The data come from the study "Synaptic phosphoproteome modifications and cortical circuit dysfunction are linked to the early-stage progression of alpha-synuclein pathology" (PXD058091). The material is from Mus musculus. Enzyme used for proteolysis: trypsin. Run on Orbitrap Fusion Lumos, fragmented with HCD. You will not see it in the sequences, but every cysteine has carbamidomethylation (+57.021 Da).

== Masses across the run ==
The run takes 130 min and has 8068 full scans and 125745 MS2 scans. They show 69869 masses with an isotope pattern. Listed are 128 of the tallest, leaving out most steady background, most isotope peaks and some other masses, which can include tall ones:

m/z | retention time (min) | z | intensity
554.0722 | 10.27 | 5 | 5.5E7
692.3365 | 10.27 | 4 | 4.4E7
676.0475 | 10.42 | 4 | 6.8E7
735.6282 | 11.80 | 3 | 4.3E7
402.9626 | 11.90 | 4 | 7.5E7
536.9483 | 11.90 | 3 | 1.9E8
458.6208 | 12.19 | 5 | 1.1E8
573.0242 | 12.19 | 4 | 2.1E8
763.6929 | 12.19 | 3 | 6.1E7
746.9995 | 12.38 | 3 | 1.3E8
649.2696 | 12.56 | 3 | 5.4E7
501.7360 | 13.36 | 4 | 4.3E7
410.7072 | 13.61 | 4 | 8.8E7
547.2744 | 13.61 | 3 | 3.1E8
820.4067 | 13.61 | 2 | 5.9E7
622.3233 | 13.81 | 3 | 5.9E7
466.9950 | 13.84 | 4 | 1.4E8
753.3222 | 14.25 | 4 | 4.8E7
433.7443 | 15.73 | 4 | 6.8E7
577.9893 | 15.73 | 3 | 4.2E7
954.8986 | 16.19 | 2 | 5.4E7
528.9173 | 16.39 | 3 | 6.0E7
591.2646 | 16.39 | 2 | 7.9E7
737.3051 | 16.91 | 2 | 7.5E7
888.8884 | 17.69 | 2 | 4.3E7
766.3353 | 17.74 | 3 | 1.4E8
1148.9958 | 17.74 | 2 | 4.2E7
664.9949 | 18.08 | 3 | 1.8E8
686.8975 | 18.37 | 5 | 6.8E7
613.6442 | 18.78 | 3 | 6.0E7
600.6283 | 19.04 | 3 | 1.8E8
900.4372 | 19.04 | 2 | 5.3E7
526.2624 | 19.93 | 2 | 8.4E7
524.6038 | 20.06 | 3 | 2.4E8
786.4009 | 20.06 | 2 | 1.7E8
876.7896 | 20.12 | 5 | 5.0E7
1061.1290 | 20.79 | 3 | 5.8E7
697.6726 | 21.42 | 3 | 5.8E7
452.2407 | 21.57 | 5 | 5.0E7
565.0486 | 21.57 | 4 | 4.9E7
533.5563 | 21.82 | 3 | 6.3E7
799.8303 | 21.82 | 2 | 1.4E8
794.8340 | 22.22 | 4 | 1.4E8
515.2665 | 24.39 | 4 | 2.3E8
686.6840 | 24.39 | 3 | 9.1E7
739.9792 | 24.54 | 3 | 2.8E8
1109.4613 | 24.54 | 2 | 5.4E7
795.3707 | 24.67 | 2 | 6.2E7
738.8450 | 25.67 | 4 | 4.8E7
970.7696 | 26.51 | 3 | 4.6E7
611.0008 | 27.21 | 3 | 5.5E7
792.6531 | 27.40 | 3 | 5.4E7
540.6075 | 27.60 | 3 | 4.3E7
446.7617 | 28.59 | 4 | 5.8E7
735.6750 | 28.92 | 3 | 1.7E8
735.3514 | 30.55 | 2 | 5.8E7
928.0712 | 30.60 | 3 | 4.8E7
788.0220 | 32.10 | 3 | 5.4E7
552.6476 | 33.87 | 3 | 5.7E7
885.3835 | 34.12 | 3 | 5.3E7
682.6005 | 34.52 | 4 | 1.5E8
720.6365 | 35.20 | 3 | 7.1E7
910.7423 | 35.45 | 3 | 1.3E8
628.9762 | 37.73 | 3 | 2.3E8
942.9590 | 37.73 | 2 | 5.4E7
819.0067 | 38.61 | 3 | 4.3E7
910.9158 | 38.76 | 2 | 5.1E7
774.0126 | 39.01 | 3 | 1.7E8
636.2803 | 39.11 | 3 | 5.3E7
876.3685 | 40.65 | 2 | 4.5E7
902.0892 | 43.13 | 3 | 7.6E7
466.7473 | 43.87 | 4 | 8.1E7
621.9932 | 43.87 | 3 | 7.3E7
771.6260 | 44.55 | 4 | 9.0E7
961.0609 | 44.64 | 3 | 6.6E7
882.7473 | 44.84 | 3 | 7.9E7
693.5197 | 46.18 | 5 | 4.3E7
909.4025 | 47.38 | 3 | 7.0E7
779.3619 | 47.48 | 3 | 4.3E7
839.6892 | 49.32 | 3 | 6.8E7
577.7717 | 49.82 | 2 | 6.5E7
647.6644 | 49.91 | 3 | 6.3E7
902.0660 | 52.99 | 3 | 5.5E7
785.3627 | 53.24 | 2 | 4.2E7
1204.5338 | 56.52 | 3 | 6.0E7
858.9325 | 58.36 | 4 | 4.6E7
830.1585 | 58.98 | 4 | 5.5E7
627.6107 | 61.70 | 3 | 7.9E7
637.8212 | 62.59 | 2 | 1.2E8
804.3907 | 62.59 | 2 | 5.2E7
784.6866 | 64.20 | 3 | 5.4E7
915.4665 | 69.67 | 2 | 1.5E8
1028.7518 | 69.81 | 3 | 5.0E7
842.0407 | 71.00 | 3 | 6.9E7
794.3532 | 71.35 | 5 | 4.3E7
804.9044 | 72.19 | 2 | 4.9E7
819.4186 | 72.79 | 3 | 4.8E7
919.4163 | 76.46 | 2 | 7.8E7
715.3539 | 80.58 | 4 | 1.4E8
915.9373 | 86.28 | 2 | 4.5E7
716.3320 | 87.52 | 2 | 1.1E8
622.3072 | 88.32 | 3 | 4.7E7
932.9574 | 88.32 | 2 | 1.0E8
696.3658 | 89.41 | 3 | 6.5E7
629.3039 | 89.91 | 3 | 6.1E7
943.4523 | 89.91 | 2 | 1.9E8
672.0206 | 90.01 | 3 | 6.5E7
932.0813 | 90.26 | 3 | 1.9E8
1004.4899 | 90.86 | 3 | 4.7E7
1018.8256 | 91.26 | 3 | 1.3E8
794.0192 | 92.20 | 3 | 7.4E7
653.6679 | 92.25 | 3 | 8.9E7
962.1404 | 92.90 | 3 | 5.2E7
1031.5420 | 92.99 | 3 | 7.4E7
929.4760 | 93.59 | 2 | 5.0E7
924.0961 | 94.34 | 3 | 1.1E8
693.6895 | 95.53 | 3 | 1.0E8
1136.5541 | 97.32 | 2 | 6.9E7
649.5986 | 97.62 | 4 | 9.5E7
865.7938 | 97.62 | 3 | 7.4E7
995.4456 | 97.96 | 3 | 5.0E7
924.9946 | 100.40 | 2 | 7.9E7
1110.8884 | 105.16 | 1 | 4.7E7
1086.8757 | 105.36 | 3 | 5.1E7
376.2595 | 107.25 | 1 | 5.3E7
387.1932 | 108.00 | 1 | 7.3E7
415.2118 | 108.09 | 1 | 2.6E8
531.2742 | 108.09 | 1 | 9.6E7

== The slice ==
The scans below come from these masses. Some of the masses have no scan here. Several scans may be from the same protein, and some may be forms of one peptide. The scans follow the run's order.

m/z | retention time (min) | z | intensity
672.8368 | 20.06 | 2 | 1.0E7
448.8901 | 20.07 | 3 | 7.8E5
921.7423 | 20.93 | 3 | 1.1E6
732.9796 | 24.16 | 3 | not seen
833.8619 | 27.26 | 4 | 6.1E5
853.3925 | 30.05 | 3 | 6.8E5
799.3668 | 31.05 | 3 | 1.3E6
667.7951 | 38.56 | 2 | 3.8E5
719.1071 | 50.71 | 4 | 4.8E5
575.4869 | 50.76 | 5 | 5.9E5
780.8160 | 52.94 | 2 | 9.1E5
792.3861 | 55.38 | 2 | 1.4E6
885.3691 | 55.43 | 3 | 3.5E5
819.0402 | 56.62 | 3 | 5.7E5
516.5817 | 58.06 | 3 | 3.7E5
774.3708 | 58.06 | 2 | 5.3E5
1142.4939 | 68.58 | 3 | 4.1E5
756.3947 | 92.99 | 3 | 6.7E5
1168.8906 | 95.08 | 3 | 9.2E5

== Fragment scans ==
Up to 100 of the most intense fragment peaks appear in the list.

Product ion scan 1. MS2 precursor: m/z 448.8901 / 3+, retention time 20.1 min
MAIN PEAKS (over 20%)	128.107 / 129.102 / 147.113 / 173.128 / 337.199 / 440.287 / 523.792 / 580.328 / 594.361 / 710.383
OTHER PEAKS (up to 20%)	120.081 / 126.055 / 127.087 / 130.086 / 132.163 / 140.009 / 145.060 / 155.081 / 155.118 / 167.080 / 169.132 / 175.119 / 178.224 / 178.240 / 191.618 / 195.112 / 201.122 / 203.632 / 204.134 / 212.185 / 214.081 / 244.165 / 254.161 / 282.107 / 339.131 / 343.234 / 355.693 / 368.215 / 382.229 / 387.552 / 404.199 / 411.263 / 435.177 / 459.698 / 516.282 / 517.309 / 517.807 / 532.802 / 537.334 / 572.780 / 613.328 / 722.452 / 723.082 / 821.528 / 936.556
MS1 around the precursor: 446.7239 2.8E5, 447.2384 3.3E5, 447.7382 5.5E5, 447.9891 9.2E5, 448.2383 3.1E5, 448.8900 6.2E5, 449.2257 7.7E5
Plausible peptides:
- SGS(ph)PDVKGPPPVK: 98%
Peaks accounted for: 147.113 y1 | 343.234 y3 | 440.287 y4 | 537.334 y5 | 594.361 y6 | 722.452 y7 | 821.528 y8 | 411.263 y8(2+) | 936.556 y9 | 517.309 y10(2+) | 145.060 b2 | 129.102 y1-H2O | 130.086 y1-NH3 | 580.328 y12-H3PO4(2+) | 214.081 b3-H3PO4 | 404.199 b9-H3PO4(2+)

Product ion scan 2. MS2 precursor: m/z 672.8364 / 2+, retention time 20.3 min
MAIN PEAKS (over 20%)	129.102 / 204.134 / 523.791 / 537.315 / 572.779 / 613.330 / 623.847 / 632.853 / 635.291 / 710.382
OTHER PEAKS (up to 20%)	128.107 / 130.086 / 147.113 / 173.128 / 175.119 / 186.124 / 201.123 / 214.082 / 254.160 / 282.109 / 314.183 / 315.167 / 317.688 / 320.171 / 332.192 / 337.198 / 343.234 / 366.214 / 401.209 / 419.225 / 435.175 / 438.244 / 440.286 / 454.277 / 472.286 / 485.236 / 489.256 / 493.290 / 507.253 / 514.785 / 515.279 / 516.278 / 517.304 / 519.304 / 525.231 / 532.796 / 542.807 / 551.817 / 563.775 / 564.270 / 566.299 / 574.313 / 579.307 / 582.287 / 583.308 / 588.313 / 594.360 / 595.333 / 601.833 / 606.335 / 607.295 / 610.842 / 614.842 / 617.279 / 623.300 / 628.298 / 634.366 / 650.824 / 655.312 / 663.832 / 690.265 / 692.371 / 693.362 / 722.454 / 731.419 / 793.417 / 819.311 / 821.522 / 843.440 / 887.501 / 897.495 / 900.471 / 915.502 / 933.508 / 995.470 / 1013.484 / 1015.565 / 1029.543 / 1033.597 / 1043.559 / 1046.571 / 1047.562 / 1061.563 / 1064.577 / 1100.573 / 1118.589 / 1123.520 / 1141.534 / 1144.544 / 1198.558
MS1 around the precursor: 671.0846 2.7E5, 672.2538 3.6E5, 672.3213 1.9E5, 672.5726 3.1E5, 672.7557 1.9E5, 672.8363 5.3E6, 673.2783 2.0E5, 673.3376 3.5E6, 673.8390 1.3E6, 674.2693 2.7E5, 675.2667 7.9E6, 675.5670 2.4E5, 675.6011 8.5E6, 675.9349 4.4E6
The same neutral mass as scan 1, at another charge and at about the same time. The peaks in common include that scan's y1, y3, y4, y6, y7, y8 and y10(2+).
Plausible peptides:
- SGS(ph)PDVKGPPPVK: 80%
- S(ph)GSPDVKGPPPVK: 10%
Peaks accounted for, assuming the first: 147.113 y1 | 343.234 y3 | 440.286 y4 | 594.360 y6 | 722.454 y7 | 821.522 y8 | 1033.597 y10 | 517.304 y10(2+) | 1198.558 b12 | 129.102 y1-H2O | 130.086 y1-NH3 | 551.817 y11-H3PO4(2+) | 214.082 b3-H3PO4 | 525.231 b6-H3PO4 | 1100.573 b12-H3PO4 | 623.847 p-H3PO4(2+) | 663.832 p-H2O(2+)

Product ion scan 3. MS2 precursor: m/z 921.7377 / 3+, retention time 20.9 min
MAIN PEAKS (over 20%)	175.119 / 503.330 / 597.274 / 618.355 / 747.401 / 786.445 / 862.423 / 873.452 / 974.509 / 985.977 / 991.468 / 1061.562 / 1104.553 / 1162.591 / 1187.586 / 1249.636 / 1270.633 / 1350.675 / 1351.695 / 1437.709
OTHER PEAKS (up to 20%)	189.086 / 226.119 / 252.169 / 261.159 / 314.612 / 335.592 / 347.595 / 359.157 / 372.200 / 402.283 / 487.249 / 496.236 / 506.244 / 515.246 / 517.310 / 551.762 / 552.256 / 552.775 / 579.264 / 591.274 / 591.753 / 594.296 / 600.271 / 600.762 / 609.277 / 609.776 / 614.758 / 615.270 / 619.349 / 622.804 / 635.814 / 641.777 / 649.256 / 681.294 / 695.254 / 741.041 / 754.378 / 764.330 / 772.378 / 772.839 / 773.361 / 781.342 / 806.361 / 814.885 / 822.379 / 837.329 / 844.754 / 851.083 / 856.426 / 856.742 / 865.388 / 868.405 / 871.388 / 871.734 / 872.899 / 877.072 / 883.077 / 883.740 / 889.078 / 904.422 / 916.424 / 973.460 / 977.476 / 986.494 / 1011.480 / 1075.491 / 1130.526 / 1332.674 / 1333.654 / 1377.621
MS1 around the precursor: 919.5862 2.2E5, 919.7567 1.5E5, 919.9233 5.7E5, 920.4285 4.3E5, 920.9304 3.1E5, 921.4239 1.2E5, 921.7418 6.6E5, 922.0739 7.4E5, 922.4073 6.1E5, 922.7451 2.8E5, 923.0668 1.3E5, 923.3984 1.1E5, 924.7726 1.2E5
Plausible peptides:
- GASRS(ph)SS(ph)PGAGGGHSTSTSTSPATTLQR: 40%
- GASRSS(ph)S(ph)PGAGGGHSTSTSTSPATTLQR: 30%
- GASRS(ph)S(ph)SPGAGGGHSTSTSTSPATTLQR: 10%
- GAS(ph)RSSS(ph)PGAGGGHSTSTSTSPATTLQR: 5%
Peaks accounted for, assuming the first: 175.119 y1 | 517.310 y4 | 618.355 y5 | 786.445 y7 | 974.509 y9 | 1061.562 y10 | 1162.591 y11 | 1249.636 y12 | 1350.675 y13 | 1437.709 y14 | 985.977 y21(2+) | 372.200 b4 | 1332.674 y13-H2O | 1333.654 y13-NH3 | 977.476 y21-NH3(2+) | 695.254 b7-H3PO4 | 614.758 b14-H3PO4(2+) | 889.078 p-H3PO4(3+) | 226.119 int(PGA)

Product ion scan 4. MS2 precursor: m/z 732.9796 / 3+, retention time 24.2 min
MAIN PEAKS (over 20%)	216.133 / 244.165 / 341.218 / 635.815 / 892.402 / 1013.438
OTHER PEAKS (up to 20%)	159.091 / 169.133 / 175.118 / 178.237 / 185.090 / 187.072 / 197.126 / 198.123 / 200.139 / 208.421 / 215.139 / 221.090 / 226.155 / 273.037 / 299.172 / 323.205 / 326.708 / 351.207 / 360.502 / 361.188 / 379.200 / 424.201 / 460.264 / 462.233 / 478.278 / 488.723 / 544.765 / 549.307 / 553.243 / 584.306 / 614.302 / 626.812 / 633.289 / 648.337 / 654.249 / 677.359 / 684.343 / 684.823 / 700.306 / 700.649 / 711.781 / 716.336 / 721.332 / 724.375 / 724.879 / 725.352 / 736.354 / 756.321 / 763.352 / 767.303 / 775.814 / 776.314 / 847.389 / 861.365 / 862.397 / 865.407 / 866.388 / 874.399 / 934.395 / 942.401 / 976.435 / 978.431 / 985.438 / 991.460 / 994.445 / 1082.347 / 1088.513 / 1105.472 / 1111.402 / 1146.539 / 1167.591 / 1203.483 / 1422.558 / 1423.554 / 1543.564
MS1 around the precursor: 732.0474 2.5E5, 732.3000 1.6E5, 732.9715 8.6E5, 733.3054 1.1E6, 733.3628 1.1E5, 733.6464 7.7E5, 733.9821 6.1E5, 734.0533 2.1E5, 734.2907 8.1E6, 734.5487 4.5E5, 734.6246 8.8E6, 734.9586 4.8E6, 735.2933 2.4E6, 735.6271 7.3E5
Plausible peptides:
- SKYGLQDS(ph)DEEEEEHPPK: 90%
Peaks accounted for: 244.165 y2 | 341.218 y3 | 478.278 y4 | 736.354 y6 | 865.407 y7 | 994.445 y8 | 216.133 b2 | 379.200 b3 | 549.307 b5 | 677.359 b6 | 226.155 y2-H2O | 323.205 y3-H2O | 460.264 y4-H2O | 847.389 y7-H2O | 424.201 y7-H2O(2+) | 1422.558 y12-H3PO4 | 711.781 y12-H3PO4(2+) | 775.814 y13-H3PO4(2+) | 942.401 y16-H3PO4(2+) | 198.123 b2-H2O | 361.188 b3-H2O | 976.435 b9-H3PO4 | 488.723 b9-H3PO4(2+) | 1105.472 b10-H3PO4 | 553.243 b10-H3PO4(2+) | 351.207 a3 | 700.306 p-H3PO4(3+) | 221.090 int(YG) | 299.172 int(GLQ) | 462.233 int(YGLQ) | 776.314 y13-H3PO4(2+)+i | 1423.554 y12-H3PO4+i

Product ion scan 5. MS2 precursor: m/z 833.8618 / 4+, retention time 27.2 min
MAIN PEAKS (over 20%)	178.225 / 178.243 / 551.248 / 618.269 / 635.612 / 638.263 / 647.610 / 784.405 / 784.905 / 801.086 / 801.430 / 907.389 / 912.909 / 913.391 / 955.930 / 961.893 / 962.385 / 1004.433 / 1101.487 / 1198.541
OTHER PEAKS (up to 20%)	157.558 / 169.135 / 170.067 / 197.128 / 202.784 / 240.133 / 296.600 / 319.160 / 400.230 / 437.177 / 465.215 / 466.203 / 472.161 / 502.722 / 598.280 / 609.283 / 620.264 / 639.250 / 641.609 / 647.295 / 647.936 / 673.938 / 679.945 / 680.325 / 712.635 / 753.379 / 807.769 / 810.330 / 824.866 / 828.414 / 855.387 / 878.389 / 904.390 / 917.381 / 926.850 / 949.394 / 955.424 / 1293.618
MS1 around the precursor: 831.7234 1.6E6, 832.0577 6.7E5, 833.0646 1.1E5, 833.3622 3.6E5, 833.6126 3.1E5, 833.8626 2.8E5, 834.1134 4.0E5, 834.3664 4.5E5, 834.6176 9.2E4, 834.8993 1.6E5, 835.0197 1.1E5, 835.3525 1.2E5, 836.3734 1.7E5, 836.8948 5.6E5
Plausible peptides:
- QQS(ph)QPTKESS(ph)PPREEAPPPPPPTEDSCAK: 30%
- QQSQPTKES(ph)S(ph)PPREEAPPPPPPTEDSCAK: 25%
- QQSQPT(ph)KESS(ph)PPREEAPPPPPPTEDSCAK: 15%
- QQS(ph)QPTKES(ph)SPPREEAPPPPPPTEDSCAK: 5%
Peaks accounted for, assuming the first: 465.215 y4 | 810.330 y7 | 907.389 y8 | 1004.433 y9 | 502.722 y9(2+) | 1101.487 y10 | 551.248 y10(2+) | 1198.541 y11 | 878.389 b7 | 647.610 b16(3+) | 679.945 b17(3+) | 1293.618 y24-H3PO4(2+) | 926.850 b15-NH3(2+) | 961.893 b16-H2O(2+) | 962.385 b16-NH3(2+)

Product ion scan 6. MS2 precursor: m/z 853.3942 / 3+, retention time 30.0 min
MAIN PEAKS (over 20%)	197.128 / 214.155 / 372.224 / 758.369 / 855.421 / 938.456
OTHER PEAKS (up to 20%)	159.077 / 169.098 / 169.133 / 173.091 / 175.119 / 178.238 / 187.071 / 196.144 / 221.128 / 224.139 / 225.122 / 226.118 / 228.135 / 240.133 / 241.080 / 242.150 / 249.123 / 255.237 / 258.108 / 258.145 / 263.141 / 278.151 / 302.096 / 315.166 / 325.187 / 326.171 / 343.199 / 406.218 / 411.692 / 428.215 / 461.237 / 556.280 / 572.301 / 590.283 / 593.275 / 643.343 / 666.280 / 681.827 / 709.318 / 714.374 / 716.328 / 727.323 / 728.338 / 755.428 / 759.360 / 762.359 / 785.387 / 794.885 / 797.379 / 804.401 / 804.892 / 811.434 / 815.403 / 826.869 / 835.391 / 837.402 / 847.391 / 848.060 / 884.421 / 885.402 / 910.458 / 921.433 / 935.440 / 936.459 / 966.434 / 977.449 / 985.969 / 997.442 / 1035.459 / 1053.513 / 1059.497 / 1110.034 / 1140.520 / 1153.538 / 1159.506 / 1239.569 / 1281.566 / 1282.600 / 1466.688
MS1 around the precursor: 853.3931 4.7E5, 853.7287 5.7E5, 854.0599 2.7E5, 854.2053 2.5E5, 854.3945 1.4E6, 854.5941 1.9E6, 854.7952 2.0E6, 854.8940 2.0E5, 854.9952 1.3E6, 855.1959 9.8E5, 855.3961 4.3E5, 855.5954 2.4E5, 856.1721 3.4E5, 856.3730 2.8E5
Plausible peptides:
- QLTFTAEDSGKESKT(ph)PPAEGQEK: 80%
- QLTFTAEDSGKES(ph)KTPPAEGQEK: 10%
- QLTFTAEDS(ph)GKESKTPPAEGQEK: 5%
Peaks accounted for, assuming the first: 461.237 y4 | 590.283 y5 | 758.369 y7 | 855.421 y8 | 428.215 y8(2+) | 242.150 b2 | 343.199 b3 | 258.145 y2-H2O | 938.456 y9-H3PO4 | 935.440 y18-H3PO4(2+) | 985.969 y19-H3PO4(2+) | 1059.497 y20-H3PO4(2+) | 1110.034 y21-H3PO4(2+) | 224.139 b2-H2O | 225.122 b2-NH3 | 325.187 b3-H2O | 326.171 b3-NH3 | 214.155 a2 | 847.391 p-H2O(3+) | 258.108 int(AEG) | 315.166 int(GKE)

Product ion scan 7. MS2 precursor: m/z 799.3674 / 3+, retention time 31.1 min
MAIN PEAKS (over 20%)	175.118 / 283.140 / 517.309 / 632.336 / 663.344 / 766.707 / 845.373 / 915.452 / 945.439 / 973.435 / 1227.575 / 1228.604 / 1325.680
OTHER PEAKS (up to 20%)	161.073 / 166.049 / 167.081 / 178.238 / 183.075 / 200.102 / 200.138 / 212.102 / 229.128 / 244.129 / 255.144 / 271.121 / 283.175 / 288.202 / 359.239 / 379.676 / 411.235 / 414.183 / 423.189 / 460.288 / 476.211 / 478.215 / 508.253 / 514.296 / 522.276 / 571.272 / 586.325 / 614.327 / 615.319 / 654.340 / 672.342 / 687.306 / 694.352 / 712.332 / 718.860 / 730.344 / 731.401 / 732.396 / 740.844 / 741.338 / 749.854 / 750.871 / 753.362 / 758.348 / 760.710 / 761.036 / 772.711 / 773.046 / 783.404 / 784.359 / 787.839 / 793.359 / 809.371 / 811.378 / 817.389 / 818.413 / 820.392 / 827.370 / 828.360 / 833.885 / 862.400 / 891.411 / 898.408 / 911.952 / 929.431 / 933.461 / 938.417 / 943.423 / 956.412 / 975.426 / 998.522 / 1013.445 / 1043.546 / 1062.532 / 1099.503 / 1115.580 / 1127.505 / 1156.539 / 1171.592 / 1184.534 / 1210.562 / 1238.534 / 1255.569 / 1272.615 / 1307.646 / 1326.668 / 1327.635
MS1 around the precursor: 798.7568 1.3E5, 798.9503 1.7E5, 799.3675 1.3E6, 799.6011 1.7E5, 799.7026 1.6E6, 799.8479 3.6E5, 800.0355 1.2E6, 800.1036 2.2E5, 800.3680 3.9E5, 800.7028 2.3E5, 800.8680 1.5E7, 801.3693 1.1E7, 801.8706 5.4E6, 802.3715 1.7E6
Plausible peptides:
- GMMRPNASQPGGAKDSVN(deam)GT(ph)LAR: 90%
Peaks accounted for: 175.118 y1 | 359.239 y3 | 811.378 y7 | 898.408 y8 | 1013.445 y9 | 571.272 y10(2+) | 712.332 y14(2+) | 476.211 b4 | 687.306 b6 | 758.348 b7 | 379.676 b7(2+) | 845.373 b8 | 423.189 b8(2+) | 973.435 b9 | 1127.505 b11 | 1184.534 b12 | 1255.569 b13 | 749.854 b15(2+) | 793.359 b16(2+) | 229.128 y2-NH3 | 614.327 y6-H3PO4 | 915.452 y9-H3PO4 | 1043.546 y10-H3PO4 | 522.276 y10-H3PO4(2+) | 1171.592 y12-H3PO4 | 1228.604 y13-H3PO4 | 1325.680 y14-H3PO4 | 663.344 y14-H3PO4(2+) | 911.952 y19-H3PO4(2+) | 827.370 b8-H2O | 828.360 b8-NH3 | 414.183 b8-H2O(2+) | 956.412 b9-NH3 | 478.215 b9-H2O(2+) | 1238.534 b13-NH3 | 740.844 b15-H2O(2+) | 741.338 b15-NH3(2+) | 784.359 b16-H2O(2+) | 833.885 b17-H2O(2+) | 891.411 b18-H2O(2+) | 161.073 a2 | 730.344 a7 | 945.439 a9 | 1156.539 a12 | 1227.575 a13 | 766.707 p-H3PO4(3+) | 200.138 int(AK) | 212.102 int(PN) | 244.129 int(KD) | 283.140 int(PNA) | 411.235 int(PGGAK)

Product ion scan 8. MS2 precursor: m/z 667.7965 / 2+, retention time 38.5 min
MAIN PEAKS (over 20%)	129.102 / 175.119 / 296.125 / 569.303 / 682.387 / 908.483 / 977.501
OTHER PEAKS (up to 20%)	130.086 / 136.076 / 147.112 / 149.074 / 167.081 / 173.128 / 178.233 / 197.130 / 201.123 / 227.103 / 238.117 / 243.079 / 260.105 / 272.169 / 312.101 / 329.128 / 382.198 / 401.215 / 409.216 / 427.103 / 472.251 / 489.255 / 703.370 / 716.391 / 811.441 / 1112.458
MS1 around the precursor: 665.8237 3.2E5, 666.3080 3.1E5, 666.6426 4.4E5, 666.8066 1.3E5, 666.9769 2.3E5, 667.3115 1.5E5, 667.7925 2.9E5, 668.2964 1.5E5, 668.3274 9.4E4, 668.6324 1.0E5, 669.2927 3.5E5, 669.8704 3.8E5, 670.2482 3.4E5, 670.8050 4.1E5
Plausible peptides:
- MQS(ph)PELPAPER: 99%
Peaks accounted for: 175.119 y1 | 401.215 y3 | 472.251 y4 | 569.303 y5 | 682.387 y6 | 908.483 y8 | 260.105 b2 | 427.103 b3 | 977.501 y9-H3PO4 | 489.255 y9-H3PO4(2+) | 243.079 b2-NH3 | 329.128 b3-H3PO4 | 227.103 int(PE)

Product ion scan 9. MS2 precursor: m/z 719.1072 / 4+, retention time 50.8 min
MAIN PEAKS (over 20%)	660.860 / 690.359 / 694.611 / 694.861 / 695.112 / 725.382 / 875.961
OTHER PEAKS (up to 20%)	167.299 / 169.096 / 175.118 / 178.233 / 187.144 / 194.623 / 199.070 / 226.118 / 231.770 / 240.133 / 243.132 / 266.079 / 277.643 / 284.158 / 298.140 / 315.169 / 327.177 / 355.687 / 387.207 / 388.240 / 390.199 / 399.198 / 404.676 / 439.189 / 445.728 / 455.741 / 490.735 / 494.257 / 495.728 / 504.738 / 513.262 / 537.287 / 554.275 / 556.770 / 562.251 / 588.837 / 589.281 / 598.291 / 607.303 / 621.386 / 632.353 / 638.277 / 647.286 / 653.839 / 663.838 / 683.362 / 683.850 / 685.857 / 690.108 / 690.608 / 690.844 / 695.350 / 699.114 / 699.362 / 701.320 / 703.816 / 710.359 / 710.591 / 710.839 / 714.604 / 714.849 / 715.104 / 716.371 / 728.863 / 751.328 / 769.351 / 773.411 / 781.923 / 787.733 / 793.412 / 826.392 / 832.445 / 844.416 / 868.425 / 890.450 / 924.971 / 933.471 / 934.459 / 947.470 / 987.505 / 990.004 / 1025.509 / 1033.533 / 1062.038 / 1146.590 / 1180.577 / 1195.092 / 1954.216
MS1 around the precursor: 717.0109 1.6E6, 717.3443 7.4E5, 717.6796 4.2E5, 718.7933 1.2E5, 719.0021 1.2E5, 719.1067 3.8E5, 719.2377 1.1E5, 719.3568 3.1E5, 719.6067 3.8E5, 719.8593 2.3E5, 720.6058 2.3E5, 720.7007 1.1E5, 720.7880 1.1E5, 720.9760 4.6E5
Plausible peptides:
- GRRN(deam)S(ph)VGSLDSTIEGSVISSPRPHQR: 90%
Peaks accounted for: 175.118 y1 | 537.287 y4 | 588.837 y10(2+) | 632.353 y11(2+) | 660.860 y12(2+) | 725.382 y13(2+) | 781.923 y14(2+) | 832.445 y15(2+) | 875.961 y16(2+) | 933.471 y17(2+) | 990.004 y18(2+) | 1033.533 y19(2+) | 1062.038 y20(2+) | 1195.092 y22(2+) | 243.132 b4(2+) | 751.328 b6 | 404.676 b7(2+) | 504.738 b9(2+) | 562.251 b10(2+) | 773.411 y6-NH3 | 387.207 y6-NH3(2+) | 947.470 y8-NH3 | 716.371 y13-H2O(2+) | 924.971 y17-NH3(2+) | 554.275 b5-H3PO4 | 277.643 b5-H3PO4(2+) | 327.177 b6-H3PO4(2+) | 710.359 b7-H3PO4 | 355.687 b7-H3PO4(2+) | 399.198 b8-H3PO4(2+) | 439.189 b8-H2O(2+) | 455.741 b9-H3PO4(2+) | 495.728 b9-H2O(2+) | 1025.509 b10-H3PO4 | 513.262 b10-H3PO4(2+) | 556.770 b11-H3PO4(2+) | 607.303 b12-H3PO4(2+) | 647.286 b12-H2O(2+) | 663.838 b13-H3PO4(2+) | 703.816 b13-H2O(2+) | 694.611 p-H3PO4(4+) | 714.604 p-H2O(4+) | 714.849 p-NH3(4+) | 694.861 p-H3PO4(4+)+i | 695.112 p-H3PO4(4+)+2i | 715.104 p-NH3(4+)+i

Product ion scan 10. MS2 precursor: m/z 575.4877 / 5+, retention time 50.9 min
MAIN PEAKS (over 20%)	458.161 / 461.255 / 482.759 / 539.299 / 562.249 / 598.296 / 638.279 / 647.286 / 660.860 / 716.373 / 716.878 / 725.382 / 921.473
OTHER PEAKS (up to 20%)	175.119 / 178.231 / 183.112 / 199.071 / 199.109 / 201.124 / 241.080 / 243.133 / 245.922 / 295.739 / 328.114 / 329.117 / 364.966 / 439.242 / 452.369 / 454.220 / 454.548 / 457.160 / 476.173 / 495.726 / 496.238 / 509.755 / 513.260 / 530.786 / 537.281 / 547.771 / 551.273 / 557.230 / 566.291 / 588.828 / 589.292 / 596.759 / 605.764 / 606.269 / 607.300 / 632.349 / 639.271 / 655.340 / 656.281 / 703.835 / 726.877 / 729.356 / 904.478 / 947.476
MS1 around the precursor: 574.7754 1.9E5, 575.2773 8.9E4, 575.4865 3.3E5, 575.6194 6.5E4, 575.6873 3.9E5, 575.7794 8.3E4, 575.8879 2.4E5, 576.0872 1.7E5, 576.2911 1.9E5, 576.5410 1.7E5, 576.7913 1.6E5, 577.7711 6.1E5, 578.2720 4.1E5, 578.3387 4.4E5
The same neutral mass as scan 9, in a different charge state and at about the same time. Shared peaks include scan 9's b4(2+), b10(2+), y1, y10(2+), y11(2+), y12(2+) and y13(2+).
Plausible peptides:
- GRRN(deam)S(ph)VGSLDSTIEGSVISSPRPHQR: 90%
Peaks accounted for: 175.119 y1 | 439.242 y7(2+) | 482.759 y8(2+) | 539.299 y9(2+) | 588.828 y10(2+) | 632.349 y11(2+) | 660.860 y12(2+) | 725.382 y13(2+) | 243.133 b4(2+) | 562.249 b10(2+) | 605.764 b11(2+) | 947.476 y8-NH3 | 530.786 y9-NH3(2+) | 716.373 y13-H2O(2+) | 495.726 b9-H2O(2+) | 513.260 b10-H3PO4(2+) | 596.759 b11-H2O(2+) | 607.300 b12-H3PO4(2+) | 647.286 b12-H2O(2+) | 183.112 int(SL-H2O) | 201.124 int(SL) | 606.269 b11(2+)+i | 716.878 y13-H2O(2+)+i

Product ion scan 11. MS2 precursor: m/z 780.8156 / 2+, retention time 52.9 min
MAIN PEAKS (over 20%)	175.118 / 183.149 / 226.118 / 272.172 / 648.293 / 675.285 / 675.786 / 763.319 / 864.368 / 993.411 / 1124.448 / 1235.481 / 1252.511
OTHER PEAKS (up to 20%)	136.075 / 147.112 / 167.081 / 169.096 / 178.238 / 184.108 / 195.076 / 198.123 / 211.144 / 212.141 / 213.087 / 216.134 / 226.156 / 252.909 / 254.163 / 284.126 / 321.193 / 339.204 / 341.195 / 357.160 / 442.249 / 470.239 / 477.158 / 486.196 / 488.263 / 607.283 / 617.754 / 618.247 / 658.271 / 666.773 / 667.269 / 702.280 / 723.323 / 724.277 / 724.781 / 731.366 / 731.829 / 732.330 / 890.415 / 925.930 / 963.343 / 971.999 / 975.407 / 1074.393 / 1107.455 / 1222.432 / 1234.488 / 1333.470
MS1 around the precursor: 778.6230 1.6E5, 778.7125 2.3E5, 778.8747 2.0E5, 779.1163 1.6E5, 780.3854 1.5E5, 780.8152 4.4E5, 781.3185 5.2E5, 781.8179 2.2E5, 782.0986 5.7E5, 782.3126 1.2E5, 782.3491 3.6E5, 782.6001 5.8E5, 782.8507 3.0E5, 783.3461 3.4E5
Plausible peptides:
- LPQMETDCFS(ph)PR: 99%
Peaks accounted for: 175.118 y1 | 272.172 y2 | 1222.432 y9 | 724.277 y11(2+) | 211.144 b2 | 339.204 b3 | 470.239 b4 | 975.407 b8 | 254.163 y2-H2O | 341.195 y3-H3PO4 | 488.263 y4-H3PO4 | 648.293 y5-H3PO4 | 763.319 y6-H3PO4 | 864.368 y7-H3PO4 | 993.411 y8-H3PO4 | 1124.448 y9-H3PO4 | 1252.511 y10-H3PO4 | 1333.470 y10-NH3 | 675.285 y11-H3PO4(2+) | 321.193 b3-H2O | 183.149 a2 | 442.249 a4 | 731.829 p-H3PO4(2+) | 198.123 int(PQ-CO) | 226.118 int(PQ) | 357.160 int(PQM) | 702.280 int(PQMETD) | 675.786 y11-H3PO4(2+)+i | 724.781 y11(2+)+i

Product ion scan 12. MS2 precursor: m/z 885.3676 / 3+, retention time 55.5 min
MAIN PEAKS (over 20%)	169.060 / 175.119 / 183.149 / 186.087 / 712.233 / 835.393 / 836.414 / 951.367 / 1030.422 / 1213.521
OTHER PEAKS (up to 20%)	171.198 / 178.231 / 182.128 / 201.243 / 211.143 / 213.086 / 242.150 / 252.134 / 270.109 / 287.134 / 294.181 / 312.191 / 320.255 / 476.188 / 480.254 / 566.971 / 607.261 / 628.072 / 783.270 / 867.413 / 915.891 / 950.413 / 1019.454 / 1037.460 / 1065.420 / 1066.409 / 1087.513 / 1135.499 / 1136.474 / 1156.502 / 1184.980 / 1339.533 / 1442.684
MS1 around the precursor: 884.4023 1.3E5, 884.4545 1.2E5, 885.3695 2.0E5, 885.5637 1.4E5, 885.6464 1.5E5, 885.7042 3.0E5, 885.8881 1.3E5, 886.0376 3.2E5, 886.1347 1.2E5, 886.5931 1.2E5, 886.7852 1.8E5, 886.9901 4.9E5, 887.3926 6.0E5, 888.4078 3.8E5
Plausible peptides:
- GQTPLTEGSEDLDGHS(ph)DPEESFAR: 85%
Peaks accounted for: 175.119 y1 | 480.254 y4 | 835.393 y7 | 950.413 y8 | 186.087 b2 | 287.134 b3 | 1156.502 y10-H3PO4 | 1213.521 y11-H3PO4 | 607.261 y11-H3PO4(2+) | 1030.422 y19-H3PO4(2+) | 1135.499 y21-H3PO4(2+) | 169.060 b2-NH3 | 270.109 b3-NH3 | 183.149 int(PL-CO) | 211.143 int(PL) | 213.086 int(DP) | 294.181 int(TPL-H2O) | 312.191 int(TPL)

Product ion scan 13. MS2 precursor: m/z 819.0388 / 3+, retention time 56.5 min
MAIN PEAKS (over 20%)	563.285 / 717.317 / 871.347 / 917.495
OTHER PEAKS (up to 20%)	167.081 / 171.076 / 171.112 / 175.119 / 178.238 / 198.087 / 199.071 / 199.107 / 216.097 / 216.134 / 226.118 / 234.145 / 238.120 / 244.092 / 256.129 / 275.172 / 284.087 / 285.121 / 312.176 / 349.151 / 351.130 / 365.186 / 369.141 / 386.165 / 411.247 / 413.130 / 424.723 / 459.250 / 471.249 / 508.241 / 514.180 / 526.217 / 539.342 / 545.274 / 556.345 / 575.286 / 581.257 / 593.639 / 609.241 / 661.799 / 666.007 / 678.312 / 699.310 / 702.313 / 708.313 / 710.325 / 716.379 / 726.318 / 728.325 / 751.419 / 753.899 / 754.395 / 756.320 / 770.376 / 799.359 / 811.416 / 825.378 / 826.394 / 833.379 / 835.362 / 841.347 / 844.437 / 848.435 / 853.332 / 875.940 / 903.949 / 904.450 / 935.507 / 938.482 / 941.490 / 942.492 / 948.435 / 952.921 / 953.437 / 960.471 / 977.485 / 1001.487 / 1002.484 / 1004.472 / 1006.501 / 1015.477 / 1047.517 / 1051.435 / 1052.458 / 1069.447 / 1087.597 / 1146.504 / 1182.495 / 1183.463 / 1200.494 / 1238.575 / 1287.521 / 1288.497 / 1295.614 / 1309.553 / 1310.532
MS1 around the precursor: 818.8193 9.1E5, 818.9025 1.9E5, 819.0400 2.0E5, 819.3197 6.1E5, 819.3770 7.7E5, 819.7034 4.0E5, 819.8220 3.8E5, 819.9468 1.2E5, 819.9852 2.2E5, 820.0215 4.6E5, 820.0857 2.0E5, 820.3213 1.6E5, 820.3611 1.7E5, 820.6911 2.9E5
Plausible peptides:
- QSSTFGGADGGFSAGIPS(ph)PDKVHR: 99%
Peaks accounted for: 175.119 y1 | 312.176 y2 | 411.247 y3 | 539.342 y4 | 751.419 y6 | 1015.477 y8 | 508.241 y8(2+) | 952.921 y19(2+) | 216.097 b2 | 917.495 y8-H3PO4 | 459.250 y8-H3PO4(2+) | 1087.597 y10-H3PO4 | 753.899 y15-H3PO4(2+) | 811.416 y16-H3PO4(2+) | 903.949 y19-H3PO4(2+) | 977.485 y20-H3PO4(2+) | 198.087 b2-H2O | 199.071 b2-NH3 | 285.121 b3-H2O | 386.165 b4-H2O | 1309.553 b15-H2O | 1310.532 b15-NH3 | 754.395 y15-H3PO4(2+)+i | 904.450 y19-H3PO4(2+)+i

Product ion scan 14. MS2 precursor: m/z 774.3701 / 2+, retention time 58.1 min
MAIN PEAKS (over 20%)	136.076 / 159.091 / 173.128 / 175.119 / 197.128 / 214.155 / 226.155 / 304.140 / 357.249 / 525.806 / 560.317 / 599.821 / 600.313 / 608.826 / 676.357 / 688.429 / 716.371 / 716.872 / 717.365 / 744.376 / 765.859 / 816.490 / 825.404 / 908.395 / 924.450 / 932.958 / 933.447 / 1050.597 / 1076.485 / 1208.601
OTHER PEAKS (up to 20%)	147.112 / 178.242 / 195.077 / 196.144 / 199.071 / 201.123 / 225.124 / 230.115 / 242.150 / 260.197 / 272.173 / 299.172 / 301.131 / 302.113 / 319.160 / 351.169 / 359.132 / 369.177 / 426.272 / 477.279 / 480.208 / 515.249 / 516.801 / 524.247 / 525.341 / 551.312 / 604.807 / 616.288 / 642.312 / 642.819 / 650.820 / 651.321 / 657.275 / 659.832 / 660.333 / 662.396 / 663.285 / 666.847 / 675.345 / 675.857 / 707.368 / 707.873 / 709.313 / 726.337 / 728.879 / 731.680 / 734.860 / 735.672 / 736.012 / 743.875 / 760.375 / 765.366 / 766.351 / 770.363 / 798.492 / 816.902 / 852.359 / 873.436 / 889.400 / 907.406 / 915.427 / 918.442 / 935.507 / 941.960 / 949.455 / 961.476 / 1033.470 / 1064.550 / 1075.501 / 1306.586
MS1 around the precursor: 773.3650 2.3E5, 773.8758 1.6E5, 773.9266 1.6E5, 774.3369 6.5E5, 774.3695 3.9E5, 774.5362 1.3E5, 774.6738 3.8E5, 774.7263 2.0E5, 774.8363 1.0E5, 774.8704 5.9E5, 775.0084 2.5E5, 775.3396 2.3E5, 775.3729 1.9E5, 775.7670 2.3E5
Plausible peptides:
- QLGSECLHVS(ph)PKI: 99%
Peaks accounted for: 260.197 y2 | 357.249 y3 | 524.247 y4 | 760.375 y6 | 1306.586 y11 | 242.150 b2 | 299.172 b3 | 515.249 b5 | 426.272 y4-H3PO4 | 525.341 y5-H3PO4 | 662.396 y6-H3PO4 | 935.507 y8-H3PO4 | 1064.550 y9-H3PO4 | 616.288 y10-H2O(2+) | 1208.601 y11-H3PO4 | 604.807 y11-H3PO4(2+) | 225.124 b2-NH3 | 369.177 b4-NH3 | 657.275 b6-H2O | 907.406 b8-H2O | 908.395 b8-NH3 | 659.832 b12-H3PO4(2+) | 214.155 a2 | 765.366 p-H2O(2+) | 765.859 p-NH3(2+) | 660.333 b12-H3PO4(2+)+i

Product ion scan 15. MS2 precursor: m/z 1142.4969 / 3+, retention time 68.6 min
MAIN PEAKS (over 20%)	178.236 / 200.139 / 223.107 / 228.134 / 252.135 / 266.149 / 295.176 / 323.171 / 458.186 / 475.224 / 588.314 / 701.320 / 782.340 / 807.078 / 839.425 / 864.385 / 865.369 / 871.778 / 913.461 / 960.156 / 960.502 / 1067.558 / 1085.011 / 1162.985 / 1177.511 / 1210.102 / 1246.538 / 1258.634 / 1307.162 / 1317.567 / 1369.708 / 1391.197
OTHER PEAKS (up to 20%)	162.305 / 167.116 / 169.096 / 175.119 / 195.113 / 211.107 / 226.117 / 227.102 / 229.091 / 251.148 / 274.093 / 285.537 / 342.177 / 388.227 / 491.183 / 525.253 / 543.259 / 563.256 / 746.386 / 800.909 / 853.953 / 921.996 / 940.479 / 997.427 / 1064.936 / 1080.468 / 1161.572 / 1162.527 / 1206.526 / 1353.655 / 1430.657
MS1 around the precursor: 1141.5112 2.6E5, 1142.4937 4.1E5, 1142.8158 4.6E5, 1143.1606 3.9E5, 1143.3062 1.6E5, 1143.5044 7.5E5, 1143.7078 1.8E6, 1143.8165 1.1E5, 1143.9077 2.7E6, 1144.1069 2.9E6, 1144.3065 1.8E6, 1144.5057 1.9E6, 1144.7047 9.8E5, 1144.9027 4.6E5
Plausible peptides:
- NLNNSNLFSPVNHDSEDLAS(ph)PSEYPENGER: 90%
Peaks accounted for: 175.119 y1 | 475.224 y4 | 701.320 y6 | 864.385 y7 | 1080.468 y9 | 1177.511 y10 | 1162.985 y20(2+) | 228.134 b2 | 342.177 b3 | 543.259 b5 | 1246.538 y11-H3PO4 | 1317.567 y12-H3PO4 | 1430.657 y13-H3PO4 | 211.107 b2-NH3 | 200.139 a2 | 563.256 int(PVNHD)

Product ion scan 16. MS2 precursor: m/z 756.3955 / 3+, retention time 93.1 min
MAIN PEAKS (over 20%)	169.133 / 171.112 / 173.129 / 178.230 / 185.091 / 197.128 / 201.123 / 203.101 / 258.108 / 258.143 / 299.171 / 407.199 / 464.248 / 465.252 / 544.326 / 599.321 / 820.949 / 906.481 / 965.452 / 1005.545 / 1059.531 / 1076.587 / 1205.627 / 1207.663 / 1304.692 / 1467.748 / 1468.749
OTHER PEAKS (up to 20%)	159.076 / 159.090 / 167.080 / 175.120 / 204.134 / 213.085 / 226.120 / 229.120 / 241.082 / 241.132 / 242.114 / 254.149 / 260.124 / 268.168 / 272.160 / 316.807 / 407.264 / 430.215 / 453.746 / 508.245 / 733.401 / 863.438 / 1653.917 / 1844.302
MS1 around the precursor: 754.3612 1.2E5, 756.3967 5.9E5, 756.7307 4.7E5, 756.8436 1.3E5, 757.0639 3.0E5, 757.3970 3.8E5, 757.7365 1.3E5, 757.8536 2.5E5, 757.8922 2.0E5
Plausible peptides:
- AVTTGLQEYVEAVSFQHFIK: 99%
Peaks accounted for: 407.264 y3 | 204.134 y3(2+) | 544.326 y4 | 906.481 y7 | 453.746 y7(2+) | 1005.545 y8 | 1076.587 y9 | 1205.627 y10 | 1304.692 y11 | 1467.748 y12 | 171.112 b2 | 272.160 b3 | 254.149 b3-H2O | 242.114 int(TTG-H2O) | 258.143 int(AVS) | 260.124 int(TTG) | 299.171 int(GLQ) | 1468.749 y12+i

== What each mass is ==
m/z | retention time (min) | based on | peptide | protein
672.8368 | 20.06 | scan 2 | SGS(ph)PDVKGPPPVK (site uncertain) | Satb2
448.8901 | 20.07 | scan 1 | SGS(ph)PDVKGPPPVK | Satb2
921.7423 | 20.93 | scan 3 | GASRS(ph)SS(ph)PGAGGGHSTSTSTSPATTLQR (site uncertain) | Iqsec2
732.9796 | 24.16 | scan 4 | SKYGLQDS(ph)DEEEEEHPPK | Nup98
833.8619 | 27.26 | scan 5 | QQS(ph)QPTKESS(ph)PPREEAPPPPPPTEDSCAK (only a guess) | Satb2, if the peptide is right
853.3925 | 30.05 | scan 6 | QLTFTAEDSGKESKT(ph)PPAEGQEK (site uncertain) | Tsnax
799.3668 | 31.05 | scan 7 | GMMRPNASQPGGAKDSVN(deam)GT(ph)LAR | Iqsec2
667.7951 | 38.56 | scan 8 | MQS(ph)PELPAPER | Scrib
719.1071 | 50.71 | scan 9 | GRRN(deam)S(ph)VGSLDSTIEGSVISSPRPHQR | Iqsec2
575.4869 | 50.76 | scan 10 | GRRN(deam)S(ph)VGSLDSTIEGSVISSPRPHQR | Iqsec2
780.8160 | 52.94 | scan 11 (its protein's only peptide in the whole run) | LPQMETDCFS(ph)PR | Ubr4 (rests on one peptide)
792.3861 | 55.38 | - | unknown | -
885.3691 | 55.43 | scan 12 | GQTPLTEGSEDLDGHS(ph)DPEESFAR | Retreg3
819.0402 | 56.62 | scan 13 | QSSTFGGADGGFSAGIPS(ph)PDKVHR | Uvrag
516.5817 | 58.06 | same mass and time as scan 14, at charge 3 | QLGSECLHVS(ph)PKI | Acot1
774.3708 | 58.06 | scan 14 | QLGSECLHVS(ph)PKI | Acot1
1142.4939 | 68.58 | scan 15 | NLNNSNLFSPVNHDSEDLAS(ph)PSEYPENGER | Nup98
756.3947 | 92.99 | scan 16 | AVTTGLQEYVEAVSFQHFIK | Tsnax
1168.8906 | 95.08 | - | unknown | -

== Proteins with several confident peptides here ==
- Scans 3, 7, 9 and 10: 3 peptides of IQ motif and SEC7 domain-containing protein 2 (Iqsec2, Q5DU25). These scans cover residues 208-235, 1090-1112 and 1144-1169 of its 1478 residues.
- Scans 4 and 15: 2 peptides of Nuclear pore complex protein Nup98-Nup96 (Nup98, Q6PFD9). These scans cover residues 604-633 and 881-898 of its 1816 residues.
- Scans 6 and 16: 2 peptides of Translin-associated protein X (Tsnax, Q9QZE7). These scans cover residues 119-138 and 151-173 of its 290 residues.